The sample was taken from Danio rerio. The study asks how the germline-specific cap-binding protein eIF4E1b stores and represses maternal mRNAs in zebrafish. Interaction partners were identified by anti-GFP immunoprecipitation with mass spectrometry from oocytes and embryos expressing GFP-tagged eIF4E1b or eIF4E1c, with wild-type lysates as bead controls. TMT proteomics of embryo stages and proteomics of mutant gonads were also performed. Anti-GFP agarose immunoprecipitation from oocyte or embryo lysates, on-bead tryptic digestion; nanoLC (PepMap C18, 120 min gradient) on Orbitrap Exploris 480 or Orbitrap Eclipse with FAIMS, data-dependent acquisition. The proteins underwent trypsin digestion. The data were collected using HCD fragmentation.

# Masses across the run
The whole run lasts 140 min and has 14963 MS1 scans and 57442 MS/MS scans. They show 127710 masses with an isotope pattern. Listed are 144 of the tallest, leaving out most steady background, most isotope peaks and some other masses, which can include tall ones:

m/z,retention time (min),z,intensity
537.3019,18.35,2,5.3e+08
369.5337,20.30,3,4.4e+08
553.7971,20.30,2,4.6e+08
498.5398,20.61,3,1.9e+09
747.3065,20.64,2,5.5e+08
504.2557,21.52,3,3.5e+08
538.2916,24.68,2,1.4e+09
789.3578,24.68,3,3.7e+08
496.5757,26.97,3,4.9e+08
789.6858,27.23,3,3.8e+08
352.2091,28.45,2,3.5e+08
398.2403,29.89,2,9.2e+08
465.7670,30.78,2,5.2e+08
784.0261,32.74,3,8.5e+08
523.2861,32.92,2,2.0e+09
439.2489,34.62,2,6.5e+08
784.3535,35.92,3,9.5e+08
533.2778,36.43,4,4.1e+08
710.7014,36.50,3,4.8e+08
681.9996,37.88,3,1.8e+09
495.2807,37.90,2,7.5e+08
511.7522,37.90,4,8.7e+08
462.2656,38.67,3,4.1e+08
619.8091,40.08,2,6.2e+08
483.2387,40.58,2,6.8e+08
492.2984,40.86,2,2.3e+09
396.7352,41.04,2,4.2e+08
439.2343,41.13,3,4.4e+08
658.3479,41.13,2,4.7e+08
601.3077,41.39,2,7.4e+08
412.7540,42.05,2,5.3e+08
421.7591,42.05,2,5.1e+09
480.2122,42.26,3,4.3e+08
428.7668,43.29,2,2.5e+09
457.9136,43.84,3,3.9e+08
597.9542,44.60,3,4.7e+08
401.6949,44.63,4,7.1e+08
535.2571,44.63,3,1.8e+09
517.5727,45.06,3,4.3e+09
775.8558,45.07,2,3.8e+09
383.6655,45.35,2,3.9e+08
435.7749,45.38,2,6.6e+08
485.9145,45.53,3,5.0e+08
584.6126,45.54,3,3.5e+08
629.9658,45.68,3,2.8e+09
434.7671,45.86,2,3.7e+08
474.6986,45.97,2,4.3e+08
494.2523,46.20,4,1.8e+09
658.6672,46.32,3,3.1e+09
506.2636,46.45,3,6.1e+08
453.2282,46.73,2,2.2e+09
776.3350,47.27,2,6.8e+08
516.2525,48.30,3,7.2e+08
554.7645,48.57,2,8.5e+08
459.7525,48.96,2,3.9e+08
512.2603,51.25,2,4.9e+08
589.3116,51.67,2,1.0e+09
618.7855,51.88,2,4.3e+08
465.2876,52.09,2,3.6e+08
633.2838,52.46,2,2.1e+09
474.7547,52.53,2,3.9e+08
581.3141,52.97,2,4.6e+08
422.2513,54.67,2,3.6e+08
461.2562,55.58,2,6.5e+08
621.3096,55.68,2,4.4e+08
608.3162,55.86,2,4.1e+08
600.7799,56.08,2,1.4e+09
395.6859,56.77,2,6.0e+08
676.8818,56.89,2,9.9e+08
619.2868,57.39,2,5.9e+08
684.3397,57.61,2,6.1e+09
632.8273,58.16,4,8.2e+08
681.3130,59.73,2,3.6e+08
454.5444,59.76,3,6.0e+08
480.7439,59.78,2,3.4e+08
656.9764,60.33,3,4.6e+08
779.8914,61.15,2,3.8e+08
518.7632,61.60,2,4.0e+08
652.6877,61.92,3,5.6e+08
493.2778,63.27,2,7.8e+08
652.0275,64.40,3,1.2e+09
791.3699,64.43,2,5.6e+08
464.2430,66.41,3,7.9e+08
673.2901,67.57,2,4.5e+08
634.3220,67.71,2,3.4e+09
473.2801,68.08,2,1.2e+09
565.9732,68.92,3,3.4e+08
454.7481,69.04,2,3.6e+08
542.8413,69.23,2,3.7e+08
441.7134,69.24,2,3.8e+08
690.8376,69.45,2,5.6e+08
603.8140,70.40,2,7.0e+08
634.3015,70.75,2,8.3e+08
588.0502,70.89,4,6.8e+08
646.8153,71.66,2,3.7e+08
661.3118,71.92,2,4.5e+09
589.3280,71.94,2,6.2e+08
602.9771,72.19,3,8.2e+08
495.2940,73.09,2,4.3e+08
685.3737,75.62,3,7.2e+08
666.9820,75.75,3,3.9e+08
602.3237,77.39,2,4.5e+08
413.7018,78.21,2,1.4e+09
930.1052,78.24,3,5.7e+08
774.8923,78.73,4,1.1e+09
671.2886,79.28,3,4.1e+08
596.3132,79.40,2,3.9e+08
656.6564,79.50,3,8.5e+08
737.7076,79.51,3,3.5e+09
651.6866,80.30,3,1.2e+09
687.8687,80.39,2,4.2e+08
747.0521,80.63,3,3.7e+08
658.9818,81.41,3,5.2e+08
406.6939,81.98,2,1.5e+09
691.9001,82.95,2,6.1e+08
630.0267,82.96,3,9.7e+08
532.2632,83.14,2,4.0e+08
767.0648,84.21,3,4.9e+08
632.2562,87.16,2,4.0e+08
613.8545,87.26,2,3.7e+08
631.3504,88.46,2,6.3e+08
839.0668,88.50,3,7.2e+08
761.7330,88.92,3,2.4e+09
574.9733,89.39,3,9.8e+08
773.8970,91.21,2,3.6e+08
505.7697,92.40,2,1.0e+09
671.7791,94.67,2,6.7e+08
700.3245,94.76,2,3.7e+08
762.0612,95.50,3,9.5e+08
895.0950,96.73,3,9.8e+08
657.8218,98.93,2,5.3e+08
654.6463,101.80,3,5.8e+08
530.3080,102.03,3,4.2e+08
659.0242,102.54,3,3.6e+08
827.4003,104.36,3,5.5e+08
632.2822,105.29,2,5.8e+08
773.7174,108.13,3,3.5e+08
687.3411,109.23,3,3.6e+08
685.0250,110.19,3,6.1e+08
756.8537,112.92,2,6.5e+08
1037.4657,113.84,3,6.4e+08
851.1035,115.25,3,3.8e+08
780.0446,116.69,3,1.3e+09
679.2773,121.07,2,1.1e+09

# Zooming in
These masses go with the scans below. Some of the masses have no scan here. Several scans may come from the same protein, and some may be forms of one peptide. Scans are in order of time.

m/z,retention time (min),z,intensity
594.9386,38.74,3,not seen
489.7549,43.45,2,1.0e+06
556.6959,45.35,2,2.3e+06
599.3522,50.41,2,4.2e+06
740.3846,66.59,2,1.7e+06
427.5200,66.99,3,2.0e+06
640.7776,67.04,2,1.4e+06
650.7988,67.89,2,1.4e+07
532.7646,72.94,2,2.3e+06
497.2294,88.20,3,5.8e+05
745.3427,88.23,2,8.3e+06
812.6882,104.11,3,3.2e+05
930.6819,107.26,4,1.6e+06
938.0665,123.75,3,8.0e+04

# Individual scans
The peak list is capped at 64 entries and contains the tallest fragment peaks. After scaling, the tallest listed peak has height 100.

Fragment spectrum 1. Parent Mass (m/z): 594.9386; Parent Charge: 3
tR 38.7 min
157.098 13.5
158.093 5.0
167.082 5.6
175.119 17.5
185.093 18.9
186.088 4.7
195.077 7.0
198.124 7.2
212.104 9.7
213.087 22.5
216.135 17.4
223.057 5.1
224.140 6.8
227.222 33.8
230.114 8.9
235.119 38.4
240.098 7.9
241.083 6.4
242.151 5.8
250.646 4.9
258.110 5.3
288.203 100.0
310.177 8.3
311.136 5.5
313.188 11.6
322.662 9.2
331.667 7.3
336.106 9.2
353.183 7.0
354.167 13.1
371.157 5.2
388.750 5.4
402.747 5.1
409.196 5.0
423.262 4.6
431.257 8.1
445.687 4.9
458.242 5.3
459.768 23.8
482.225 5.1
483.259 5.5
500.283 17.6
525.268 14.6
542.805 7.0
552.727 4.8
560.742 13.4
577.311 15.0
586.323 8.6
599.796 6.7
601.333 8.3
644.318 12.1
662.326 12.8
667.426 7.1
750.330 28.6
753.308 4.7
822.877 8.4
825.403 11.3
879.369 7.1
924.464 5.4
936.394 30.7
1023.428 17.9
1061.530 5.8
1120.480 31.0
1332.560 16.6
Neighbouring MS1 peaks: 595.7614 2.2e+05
Proposed sequence: HPSKPDPSGEC[+45.9877]TPDLR isolated at M+1
Certainty: high, 90%
Other candidates: none in contention
Marked peaks: 157.098 is internal-PS-CO; 158.093 is y1-NH3; 167.082 is internal-PS-H2O; 175.119 is y1; 185.093 is internal-PS; 198.124 is internal-SK-H2O; 213.087 is internal-PD; 216.135 is internal-SK; 235.119 is b2; 250.646 is y4++; 288.203 is y2; 313.188 is internal-PSK; 322.662 is b6-H2O++; 331.667 is b6++; 371.157 is internal-PSGE; 483.259 is y4-NH3; 500.283 is y4; 525.268 is internal-PSKPD; 560.742 is y10++; 601.333 is y5; 644.318 is b6-H2O; 662.326 is b6; 750.330 is y6; 822.877 is y15++; 879.369 is y7; 936.394 is y8; 1023.428 is y9; 1120.480 is y10; 1332.560 is y12

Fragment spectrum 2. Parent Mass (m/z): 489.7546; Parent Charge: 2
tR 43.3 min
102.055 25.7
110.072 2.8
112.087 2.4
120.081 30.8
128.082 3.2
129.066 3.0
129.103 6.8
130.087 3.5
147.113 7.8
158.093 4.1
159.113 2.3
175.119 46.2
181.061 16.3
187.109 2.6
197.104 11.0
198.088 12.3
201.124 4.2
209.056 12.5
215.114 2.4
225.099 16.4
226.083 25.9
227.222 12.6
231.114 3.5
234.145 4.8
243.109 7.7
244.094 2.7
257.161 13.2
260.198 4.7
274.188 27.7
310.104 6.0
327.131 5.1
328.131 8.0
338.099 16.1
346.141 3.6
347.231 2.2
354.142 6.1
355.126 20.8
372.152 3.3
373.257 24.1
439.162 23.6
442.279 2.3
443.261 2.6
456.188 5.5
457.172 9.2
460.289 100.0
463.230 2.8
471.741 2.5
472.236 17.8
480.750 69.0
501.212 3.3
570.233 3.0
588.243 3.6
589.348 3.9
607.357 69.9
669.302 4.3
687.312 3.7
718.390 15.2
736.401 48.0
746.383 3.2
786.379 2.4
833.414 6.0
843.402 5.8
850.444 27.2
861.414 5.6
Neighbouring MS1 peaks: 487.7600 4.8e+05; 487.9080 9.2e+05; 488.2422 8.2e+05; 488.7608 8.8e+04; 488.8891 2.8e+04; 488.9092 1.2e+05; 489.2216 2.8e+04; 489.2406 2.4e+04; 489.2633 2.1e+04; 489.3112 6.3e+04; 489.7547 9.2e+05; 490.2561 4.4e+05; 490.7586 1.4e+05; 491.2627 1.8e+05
Proposed sequence: QNEFSVVR
Certainty: very high, 99%
Other candidates: none in contention
Marked peaks: 102.055 is E immonium; 112.087 is R-NH3 immonium; 120.081 is F immonium; 158.093 is y1-NH3; 159.113 is internal-SV-CO; 175.119 is y1; 187.109 is internal-SV; 215.114 is a2; 225.099 is b2-H2O; 226.083 is b2-NH3; 243.109 is b2; 244.094 is internal-NE; 257.161 is y2-NH3; 274.188 is y2; 354.142 is b3-H2O; 355.126 is b3-NH3; 372.152 is b3; 373.257 is y3; 442.279 is y4-H2O; 443.261 is y4-NH3; 460.289 is y4; 480.750 is parent-H2O++; 501.212 is b4-H2O; 588.243 is b5-H2O; 589.348 is y5-H2O; 607.357 is y5; 687.312 is b6-H2O; 718.390 is y6-H2O; 736.401 is y6; 786.379 is b7-H2O; 833.414 is y7-NH3; 850.444 is y7

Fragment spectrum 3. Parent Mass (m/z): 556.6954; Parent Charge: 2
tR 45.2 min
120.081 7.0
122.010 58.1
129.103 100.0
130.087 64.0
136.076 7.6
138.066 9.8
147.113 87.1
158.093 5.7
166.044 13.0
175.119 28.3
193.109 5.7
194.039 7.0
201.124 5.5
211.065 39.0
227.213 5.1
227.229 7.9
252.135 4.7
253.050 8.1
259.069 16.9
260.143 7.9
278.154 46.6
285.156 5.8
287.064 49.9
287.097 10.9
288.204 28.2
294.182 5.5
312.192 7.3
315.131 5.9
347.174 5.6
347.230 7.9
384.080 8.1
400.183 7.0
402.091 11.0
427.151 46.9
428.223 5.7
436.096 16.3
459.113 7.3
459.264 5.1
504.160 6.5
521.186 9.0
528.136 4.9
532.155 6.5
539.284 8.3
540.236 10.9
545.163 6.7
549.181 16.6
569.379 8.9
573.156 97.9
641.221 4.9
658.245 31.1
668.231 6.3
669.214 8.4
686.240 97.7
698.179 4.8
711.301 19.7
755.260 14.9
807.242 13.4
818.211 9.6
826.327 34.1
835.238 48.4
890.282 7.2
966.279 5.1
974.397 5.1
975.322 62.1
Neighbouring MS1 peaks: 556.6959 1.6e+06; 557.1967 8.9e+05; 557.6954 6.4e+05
Proposed sequence: HC[+45.9877]DGNLC[+45.9877]MK
Certainty: high, 90%
Other candidates: none in contention
Marked peaks: 129.103 is y1-H2O; 130.087 is y1-NH3; 147.113 is y1; 259.069 is a2; 260.143 is y2-H2O; 278.154 is y2; 285.156 is internal-GNL; 287.064 is b2; 287.097 is internal-DGN; 384.080 is b3-H2O; 400.183 is internal-DGNL; 402.091 is b3; 427.151 is y3; 436.096 is internal-C[+45.9877]DGN; 459.113 is b4; 540.236 is y4; 545.163 is a5; 573.156 is b5; 658.245 is a6; 668.231 is b6-H2O; 669.214 is b6-NH3; 686.240 is b6; 711.301 is y6; 807.242 is a7; 818.211 is b7-NH3; 826.327 is y7; 835.238 is b7; 966.279 is b8; 975.322 is y8

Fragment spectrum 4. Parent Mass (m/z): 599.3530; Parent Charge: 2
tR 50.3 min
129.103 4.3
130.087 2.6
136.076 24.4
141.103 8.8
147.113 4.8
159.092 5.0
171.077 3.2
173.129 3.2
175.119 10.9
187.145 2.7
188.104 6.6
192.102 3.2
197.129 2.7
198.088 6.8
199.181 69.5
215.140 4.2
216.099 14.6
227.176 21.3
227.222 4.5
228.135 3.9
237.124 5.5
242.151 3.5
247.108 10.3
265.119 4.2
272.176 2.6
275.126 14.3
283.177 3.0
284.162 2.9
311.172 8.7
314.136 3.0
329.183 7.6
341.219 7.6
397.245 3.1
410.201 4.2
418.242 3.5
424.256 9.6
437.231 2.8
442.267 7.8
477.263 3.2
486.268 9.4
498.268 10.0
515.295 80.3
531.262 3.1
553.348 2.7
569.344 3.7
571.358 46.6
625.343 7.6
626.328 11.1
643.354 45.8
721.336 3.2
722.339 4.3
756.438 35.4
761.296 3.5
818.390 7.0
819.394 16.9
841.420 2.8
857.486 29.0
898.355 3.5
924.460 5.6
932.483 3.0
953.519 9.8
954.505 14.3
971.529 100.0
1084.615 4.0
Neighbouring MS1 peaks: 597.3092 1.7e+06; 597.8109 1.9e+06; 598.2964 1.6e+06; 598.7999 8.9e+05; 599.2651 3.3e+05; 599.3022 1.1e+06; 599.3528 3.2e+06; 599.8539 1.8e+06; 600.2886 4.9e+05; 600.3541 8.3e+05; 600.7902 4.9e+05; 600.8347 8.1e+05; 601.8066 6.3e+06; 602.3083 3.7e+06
Proposed sequence: LINTLQPGSVR
Certainty: very high, 99%
Other candidates: none in contention
Marked peaks: 175.119 is y1; 187.145 is internal-TL-CO; 188.104 is internal-NT-CO; 197.129 is internal-TL-H2O; 198.088 is internal-NT-H2O; 199.181 is a2; 215.140 is internal-TL; 216.099 is internal-NT; 227.176 is b2; 228.135 is internal-IN; 242.151 is internal-LQ; 311.172 is internal-INT-H2O; 329.183 is internal-INT; 341.219 is b3; 418.242 is y4; 424.256 is b4-H2O; 442.267 is b4; 477.263 is y9-H2O++; 486.268 is y9++; 498.268 is y5-NH3; 515.295 is y5; 625.343 is y6-H2O; 626.328 is y6-NH3; 643.354 is y6; 756.438 is y7; 857.486 is y8; 953.519 is y9-H2O; 954.505 is y9-NH3; 971.529 is y9; 1084.615 is y10

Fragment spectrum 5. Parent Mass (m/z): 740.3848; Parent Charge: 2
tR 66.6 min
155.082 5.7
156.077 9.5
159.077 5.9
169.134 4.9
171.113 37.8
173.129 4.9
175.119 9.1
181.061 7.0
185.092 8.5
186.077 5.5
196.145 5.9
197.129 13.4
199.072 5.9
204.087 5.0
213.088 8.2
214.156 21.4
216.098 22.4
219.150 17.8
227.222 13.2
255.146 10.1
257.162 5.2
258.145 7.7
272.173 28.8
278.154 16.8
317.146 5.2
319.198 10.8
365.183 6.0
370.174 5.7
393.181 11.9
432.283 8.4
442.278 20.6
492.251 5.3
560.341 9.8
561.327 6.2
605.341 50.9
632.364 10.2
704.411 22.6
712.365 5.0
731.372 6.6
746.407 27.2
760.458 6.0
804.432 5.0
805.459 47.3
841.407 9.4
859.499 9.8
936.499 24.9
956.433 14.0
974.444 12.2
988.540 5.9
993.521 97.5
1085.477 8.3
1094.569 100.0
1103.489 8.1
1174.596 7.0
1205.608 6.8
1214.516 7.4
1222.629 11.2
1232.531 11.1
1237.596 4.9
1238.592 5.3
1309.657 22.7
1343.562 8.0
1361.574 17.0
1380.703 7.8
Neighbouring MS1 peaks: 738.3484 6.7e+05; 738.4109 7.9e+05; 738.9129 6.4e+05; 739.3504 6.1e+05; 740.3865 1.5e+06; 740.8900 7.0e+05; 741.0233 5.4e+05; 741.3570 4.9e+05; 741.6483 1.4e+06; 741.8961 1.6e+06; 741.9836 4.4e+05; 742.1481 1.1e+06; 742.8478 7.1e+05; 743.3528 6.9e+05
Proposed sequence: VASQTGMTVYGLPR
Certainty: very high, 99%
Other candidates: none in contention
Marked peaks: 159.077 is internal-AS; 171.113 is b2; 175.119 is y1; 216.098 is internal-SQ; 255.146 is y2-NH3; 258.145 is b3; 272.173 is y2; 317.146 is internal-SQT; 442.278 is y4; 605.341 is y5; 704.411 is y6; 805.459 is y7; 936.499 is y8; 993.521 is y9; 1094.569 is y10; 1205.608 is y11-NH3; 1222.629 is y11; 1309.657 is y12; 1380.703 is y13
Apparently also in the isolation window: ETTERLEDEEEINAELTAK, charge 3, m/z 740.69; its peaks: 319.198 is y3; 432.283 is y4; 561.327 is y5; 632.364 is y6; 746.407 is y7; 974.444 is b8; 988.540 is y9; 1103.489 is b9; 1232.531 is b10; 1361.574 is b11

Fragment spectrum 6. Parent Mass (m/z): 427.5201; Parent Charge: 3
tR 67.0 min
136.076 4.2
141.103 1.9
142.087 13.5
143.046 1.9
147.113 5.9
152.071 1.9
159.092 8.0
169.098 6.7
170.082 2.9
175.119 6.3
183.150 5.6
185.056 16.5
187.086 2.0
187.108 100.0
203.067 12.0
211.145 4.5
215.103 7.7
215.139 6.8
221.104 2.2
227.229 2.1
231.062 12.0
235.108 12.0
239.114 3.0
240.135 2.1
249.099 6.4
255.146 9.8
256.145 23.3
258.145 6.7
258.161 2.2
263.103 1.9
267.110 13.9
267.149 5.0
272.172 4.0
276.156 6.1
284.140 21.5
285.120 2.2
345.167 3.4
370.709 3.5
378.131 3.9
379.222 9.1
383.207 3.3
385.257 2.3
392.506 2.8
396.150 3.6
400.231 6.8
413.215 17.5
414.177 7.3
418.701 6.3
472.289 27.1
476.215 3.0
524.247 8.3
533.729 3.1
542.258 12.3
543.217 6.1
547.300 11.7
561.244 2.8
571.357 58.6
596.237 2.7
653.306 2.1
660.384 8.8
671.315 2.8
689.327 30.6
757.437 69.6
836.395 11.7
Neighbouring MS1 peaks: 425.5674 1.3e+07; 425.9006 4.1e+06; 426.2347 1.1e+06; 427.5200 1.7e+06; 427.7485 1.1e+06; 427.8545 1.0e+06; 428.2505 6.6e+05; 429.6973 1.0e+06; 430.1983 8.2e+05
Proposed sequence: DVDDFFEHEK
Certainty: very high, 99%
Other candidates: none in contention
Marked peaks: 147.113 is y1; 187.108 is a2; 215.103 is b2; 258.145 is y2-H2O; 276.156 is y2; 345.167 is y5++; 378.131 is internal-DDF; 396.150 is internal-EHE; 413.215 is y3; 414.177 is internal-FEH; 418.701 is y6++; 476.215 is y7++; 524.247 is y4-H2O; 533.729 is y8++; 542.258 is y4; 543.217 is internal-FEHE; 561.244 is internal-FFEH; 671.315 is y5-H2O; 689.327 is y5; 836.395 is y6

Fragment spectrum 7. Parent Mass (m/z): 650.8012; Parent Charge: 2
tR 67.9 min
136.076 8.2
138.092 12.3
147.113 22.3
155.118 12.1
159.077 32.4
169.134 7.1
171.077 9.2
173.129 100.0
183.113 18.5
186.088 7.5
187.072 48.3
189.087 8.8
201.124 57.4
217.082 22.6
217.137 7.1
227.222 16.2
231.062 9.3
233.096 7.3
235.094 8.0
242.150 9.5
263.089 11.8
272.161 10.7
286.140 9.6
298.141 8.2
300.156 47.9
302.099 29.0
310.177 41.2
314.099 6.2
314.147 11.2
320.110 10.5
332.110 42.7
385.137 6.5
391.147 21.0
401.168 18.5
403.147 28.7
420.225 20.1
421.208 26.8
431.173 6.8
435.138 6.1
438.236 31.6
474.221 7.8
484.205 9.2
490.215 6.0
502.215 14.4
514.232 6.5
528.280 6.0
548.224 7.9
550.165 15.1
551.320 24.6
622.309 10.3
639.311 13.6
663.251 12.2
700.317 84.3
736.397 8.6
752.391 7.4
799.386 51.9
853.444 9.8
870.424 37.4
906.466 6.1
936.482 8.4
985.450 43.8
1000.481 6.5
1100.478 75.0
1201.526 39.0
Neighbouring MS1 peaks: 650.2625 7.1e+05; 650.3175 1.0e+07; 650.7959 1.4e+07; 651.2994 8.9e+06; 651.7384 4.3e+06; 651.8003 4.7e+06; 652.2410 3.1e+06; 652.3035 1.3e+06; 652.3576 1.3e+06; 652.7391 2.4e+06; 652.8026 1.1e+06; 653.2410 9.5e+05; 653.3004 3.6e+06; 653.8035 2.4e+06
Proposed sequence: VTDDAVC[+45.9877]LQYK
Certainty: high, 90%
Other candidates: none in contention
Marked peaks: 136.076 is Y immonium; 147.113 is y1; 159.077 is internal-DA-CO; 173.129 is a2; 183.113 is b2-H2O; 187.072 is internal-DA; 189.087 is internal-TD-CO; 201.124 is b2; 217.082 is internal-TD; 231.062 is internal-DD; 235.094 is internal-C[+45.9877]L-CO; 242.150 is internal-LQ; 263.089 is internal-C[+45.9877]L; 286.140 is internal-DAV; 298.141 is b3-H2O; 302.099 is internal-DDA; 310.177 is y2; 314.099 is internal-TDD-H2O; 320.110 is internal-AVC[+45.9877]; 332.110 is internal-TDD; 391.147 is internal-C[+45.9877]LQ; 401.168 is internal-DDAV; 403.147 is internal-TDDA; 420.225 is y3-H2O; 421.208 is y3-NH3; 435.138 is internal-DAVC[+45.9877]; 438.236 is y3; 474.221 is a5; 484.205 is b5-H2O; 490.215 is internal-VC[+45.9877]LQ; 502.215 is b5; 551.320 is y4; 700.317 is y5; 799.386 is y6; 870.424 is y7; 985.450 is y8; 1100.478 is y9; 1201.526 is y10

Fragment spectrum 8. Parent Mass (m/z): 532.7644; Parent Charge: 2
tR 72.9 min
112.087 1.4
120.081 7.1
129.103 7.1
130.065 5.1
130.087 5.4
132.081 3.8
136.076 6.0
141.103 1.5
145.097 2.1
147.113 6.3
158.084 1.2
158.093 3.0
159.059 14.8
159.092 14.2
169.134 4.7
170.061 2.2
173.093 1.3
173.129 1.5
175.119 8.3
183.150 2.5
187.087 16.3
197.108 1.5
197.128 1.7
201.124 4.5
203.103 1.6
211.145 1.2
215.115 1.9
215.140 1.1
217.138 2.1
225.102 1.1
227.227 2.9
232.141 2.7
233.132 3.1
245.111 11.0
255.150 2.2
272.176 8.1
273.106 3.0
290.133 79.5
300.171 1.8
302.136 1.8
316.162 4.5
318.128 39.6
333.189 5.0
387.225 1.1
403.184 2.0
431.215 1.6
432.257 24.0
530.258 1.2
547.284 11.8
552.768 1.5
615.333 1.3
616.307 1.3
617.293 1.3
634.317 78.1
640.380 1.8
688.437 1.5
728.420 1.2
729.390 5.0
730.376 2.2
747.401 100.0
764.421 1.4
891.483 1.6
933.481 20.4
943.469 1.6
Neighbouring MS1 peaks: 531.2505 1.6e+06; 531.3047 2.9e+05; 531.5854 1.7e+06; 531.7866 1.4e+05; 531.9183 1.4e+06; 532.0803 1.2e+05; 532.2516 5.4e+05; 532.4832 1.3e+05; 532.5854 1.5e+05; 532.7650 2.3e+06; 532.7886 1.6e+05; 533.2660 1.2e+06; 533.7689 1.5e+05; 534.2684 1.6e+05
Proposed sequence: MWISDVTGR
Certainty: very high, 99%
Other candidates: none in contention
Marked peaks: 112.087 is R-NH3 immonium; 158.093 is y1-NH3; 159.092 is W immonium; 173.129 is internal-IS-CO; 175.119 is y1; 201.124 is internal-IS; 215.115 is y2-NH3; 232.141 is y2; 272.176 is internal-WI-CO; 290.133 is a2; 300.171 is internal-WI; 302.136 is internal-SDV; 316.162 is y3-NH3; 318.128 is b2; 333.189 is y3; 403.184 is internal-SDVT; 431.215 is b3; 432.257 is y4; 530.258 is y5-NH3; 547.284 is y5; 616.307 is y6-H2O; 617.293 is y6-NH3; 634.317 is y6; 729.390 is y7-H2O; 730.376 is y7-NH3; 747.401 is y7; 933.481 is y8

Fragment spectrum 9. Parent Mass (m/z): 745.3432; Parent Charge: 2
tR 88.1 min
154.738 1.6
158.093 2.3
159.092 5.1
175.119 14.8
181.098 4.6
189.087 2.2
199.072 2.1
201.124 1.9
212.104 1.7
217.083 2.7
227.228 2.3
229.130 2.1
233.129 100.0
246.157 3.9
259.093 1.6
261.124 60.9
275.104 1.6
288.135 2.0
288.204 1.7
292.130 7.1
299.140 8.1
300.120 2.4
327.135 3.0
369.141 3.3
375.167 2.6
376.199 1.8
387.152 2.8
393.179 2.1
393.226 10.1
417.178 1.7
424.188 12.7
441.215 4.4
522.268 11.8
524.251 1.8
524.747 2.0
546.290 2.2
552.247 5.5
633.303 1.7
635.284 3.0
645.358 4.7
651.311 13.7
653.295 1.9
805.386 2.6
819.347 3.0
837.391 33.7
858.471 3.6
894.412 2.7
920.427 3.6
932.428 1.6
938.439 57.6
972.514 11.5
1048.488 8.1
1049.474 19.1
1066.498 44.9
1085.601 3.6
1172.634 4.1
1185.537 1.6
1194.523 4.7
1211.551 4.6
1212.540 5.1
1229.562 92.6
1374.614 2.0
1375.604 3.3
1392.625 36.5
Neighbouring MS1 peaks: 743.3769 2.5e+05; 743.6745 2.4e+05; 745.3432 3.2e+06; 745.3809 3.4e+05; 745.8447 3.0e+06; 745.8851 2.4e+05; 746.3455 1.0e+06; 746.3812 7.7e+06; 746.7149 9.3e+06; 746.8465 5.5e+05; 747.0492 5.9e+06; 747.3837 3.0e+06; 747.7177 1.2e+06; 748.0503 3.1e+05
Proposed sequence: PYYQTWEEFAR
Certainty: very high, 99%
Other candidates: none in contention
Marked peaks: 158.093 is y1-NH3; 159.092 is W immonium; 175.119 is y1; 229.130 is y2-NH3; 233.129 is a2; 246.157 is y2; 259.093 is internal-EE; 261.124 is b2; 288.135 is internal-TW; 292.130 is internal-YQ; 299.140 is internal-YY-CO; 327.135 is internal-YY; 375.167 is internal-YQT-H2O; 376.199 is y3-NH3; 393.179 is internal-YQT; 393.226 is y3; 417.178 is internal-TWE; 424.188 is b3; 522.268 is y4; 524.251 is a4; 524.747 is y8-H2O++; 552.247 is b4; 633.303 is y5-H2O; 635.284 is b5-H2O; 651.311 is y5; 653.295 is b5; 837.391 is y6; 920.427 is y7-H2O; 938.439 is y7; 1048.488 is y8-H2O; 1049.474 is y8-NH3; 1066.498 is y8; 1211.551 is y9-H2O; 1212.540 is y9-NH3; 1229.562 is y9; 1374.614 is y10-H2O; 1375.604 is y10-NH3; 1392.625 is y10

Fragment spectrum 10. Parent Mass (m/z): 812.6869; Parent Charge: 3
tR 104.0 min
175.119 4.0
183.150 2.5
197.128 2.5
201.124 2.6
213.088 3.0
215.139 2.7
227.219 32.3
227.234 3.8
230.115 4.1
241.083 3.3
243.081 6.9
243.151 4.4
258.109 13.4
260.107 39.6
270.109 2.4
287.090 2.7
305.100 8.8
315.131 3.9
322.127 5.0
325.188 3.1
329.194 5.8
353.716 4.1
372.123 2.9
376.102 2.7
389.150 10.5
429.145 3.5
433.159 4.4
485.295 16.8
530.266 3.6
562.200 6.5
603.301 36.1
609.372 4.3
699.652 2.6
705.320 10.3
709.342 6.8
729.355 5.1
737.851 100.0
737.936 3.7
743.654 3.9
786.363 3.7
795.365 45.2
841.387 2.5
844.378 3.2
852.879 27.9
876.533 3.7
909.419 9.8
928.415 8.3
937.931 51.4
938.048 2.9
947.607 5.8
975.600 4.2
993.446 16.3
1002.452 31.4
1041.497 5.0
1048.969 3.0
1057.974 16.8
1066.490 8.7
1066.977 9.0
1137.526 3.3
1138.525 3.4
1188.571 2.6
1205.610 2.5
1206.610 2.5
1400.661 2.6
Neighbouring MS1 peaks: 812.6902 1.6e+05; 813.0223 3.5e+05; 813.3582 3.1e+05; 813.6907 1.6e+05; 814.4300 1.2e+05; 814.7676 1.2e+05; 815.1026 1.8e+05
Proposed sequence: (ac)-MMQEGLDDGPDFLSEEDRGPR
Certainty: very high, 99%
Other candidates: none in contention
Marked peaks: 175.119 is y1; 201.124 is internal-LS; 213.088 is internal-PD; 230.115 is internal-QE-CO; 243.151 is y4++; 258.109 is internal-QE; 260.107 is internal-MQ; 270.109 is internal-DGP; 287.090 is b2-H2O; 305.100 is b2; 315.131 is internal-QEG; 329.194 is y3; 389.150 is internal-MQE; 433.159 is b3; 485.295 is y4; 562.200 is b4; 603.301 is y10++; 709.342 is y12++; 737.851 is y13++; 786.363 is y14-H2O++; 795.365 is y14++; 841.387 is y7-NH3; 852.879 is y15++; 909.419 is y16++; 928.415 is y8-NH3; 937.931 is y17++; 993.446 is y18-H2O++; 1002.452 is y18++; 1041.497 is y9-NH3; 1057.974 is y19-NH3++; 1066.490 is y19++; 1188.571 is y10-NH3

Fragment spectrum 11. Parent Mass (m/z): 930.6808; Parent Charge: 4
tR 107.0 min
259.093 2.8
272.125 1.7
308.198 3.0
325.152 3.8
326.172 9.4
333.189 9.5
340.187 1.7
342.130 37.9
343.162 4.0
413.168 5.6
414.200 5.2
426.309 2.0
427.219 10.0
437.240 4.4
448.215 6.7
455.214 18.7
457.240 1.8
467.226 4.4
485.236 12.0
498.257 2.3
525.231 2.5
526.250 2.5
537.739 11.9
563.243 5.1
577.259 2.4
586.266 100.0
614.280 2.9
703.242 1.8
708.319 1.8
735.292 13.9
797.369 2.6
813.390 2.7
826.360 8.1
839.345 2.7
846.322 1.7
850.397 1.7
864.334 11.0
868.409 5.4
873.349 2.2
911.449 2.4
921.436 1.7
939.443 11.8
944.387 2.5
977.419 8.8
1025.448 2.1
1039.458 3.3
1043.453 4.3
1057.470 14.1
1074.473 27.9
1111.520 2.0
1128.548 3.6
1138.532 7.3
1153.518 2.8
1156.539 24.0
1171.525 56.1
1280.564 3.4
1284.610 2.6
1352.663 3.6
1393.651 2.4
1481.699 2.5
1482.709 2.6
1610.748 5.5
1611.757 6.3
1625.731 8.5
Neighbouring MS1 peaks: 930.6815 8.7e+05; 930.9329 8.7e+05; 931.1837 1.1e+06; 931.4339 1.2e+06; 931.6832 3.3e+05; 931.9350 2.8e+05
Proposed sequence: LGLGIDEDEDVPVEEPSSAAAPEDIPPLEGDDDASR
Certainty: high, 90%
Other candidates: none in contention
Marked peaks: 259.093 is internal-EE; 272.125 is internal-PSS; 308.198 is internal-IPP; 326.172 is internal-PVE; 333.189 is y3; 340.187 is internal-PLE; 342.130 is internal-PED; 343.162 is internal-PSSA; 413.168 is internal-APED; 414.200 is internal-PSSAA; 437.240 is internal-PPLE; 448.215 is y4; 455.214 is internal-PVEE; 485.236 is internal-PSSAAA; 537.739 is y10++; 563.243 is y5; 577.259 is y11-H2O++; 586.266 is y11++; 735.292 is y7; 846.322 is y8-H2O; 864.334 is y8; 977.419 is y9; 1039.458 is b10-H2O; 1057.470 is b10; 1074.473 is y10; 1128.548 is a11; 1138.532 is b11-H2O; 1153.518 is y11-H2O; 1156.539 is b11; 1171.525 is y11; 1284.610 is y12; 1352.663 is b13; 1481.699 is b14; 1482.709 is b14 M+1; 1610.748 is b15; 1611.757 is b15 M+1; 1625.731 is y15

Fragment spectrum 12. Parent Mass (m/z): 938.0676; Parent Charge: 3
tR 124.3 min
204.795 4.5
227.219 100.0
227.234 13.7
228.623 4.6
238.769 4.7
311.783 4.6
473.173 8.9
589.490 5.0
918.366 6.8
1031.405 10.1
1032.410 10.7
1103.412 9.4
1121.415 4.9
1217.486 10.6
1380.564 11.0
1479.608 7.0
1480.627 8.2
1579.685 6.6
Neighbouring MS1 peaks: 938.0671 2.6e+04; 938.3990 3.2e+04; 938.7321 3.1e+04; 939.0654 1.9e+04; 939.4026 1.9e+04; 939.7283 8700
Proposed sequence: unassigned

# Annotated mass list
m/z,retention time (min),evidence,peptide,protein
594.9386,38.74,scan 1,HPSKPDPSGEC[+45.9877]TPDLR isolated at M+1,rbbp4
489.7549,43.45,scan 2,QNEFSVVR,snx6
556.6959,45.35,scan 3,HC[+45.9877]DGNLC[+45.9877]MK,srp9
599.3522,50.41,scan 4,LINTLQPGSVR,cnn1b
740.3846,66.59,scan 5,VASQTGMTVYGLPR,cnn1b
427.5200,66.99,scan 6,DVDDFFEHEK,snx6
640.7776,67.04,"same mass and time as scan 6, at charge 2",DVDDFFEHEK,snx6
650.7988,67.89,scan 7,VTDDAVC[+45.9877]LQYK,srp9
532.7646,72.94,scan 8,MWISDVTGR,cnn1b
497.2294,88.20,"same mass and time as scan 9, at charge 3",PYYQTWEEFAR,srp9
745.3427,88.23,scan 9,PYYQTWEEFAR,srp9
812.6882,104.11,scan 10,(ac)-MMQEGLDDGPDFLSEEDRGPR,snx6
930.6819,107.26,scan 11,LGLGIDEDEDVPVEEPSSAAAPEDIPPLEGDDDASR,hsp90ab1
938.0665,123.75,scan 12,unknown,-

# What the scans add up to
- Scans 2, 6 and 10: 3 peptides of Sorting nexin (snx6, F8W5C6). These scans cover residues 1-21, 62-69 and 206-215 of its 407 residues.
- Scans 3, 7 and 9: 3 peptides of Signal recognition particle 9 kDa protein (srp9, Q7ZW94). These scans cover residues 2-12 and 33-52 of its 86 residues.
- Scans 4, 5 and 8: 3 peptides of Calponin (cnn1b, A0A0R4IGU0). These scans cover residues 35-43, 62-72 and 253-266 of its 296 residues.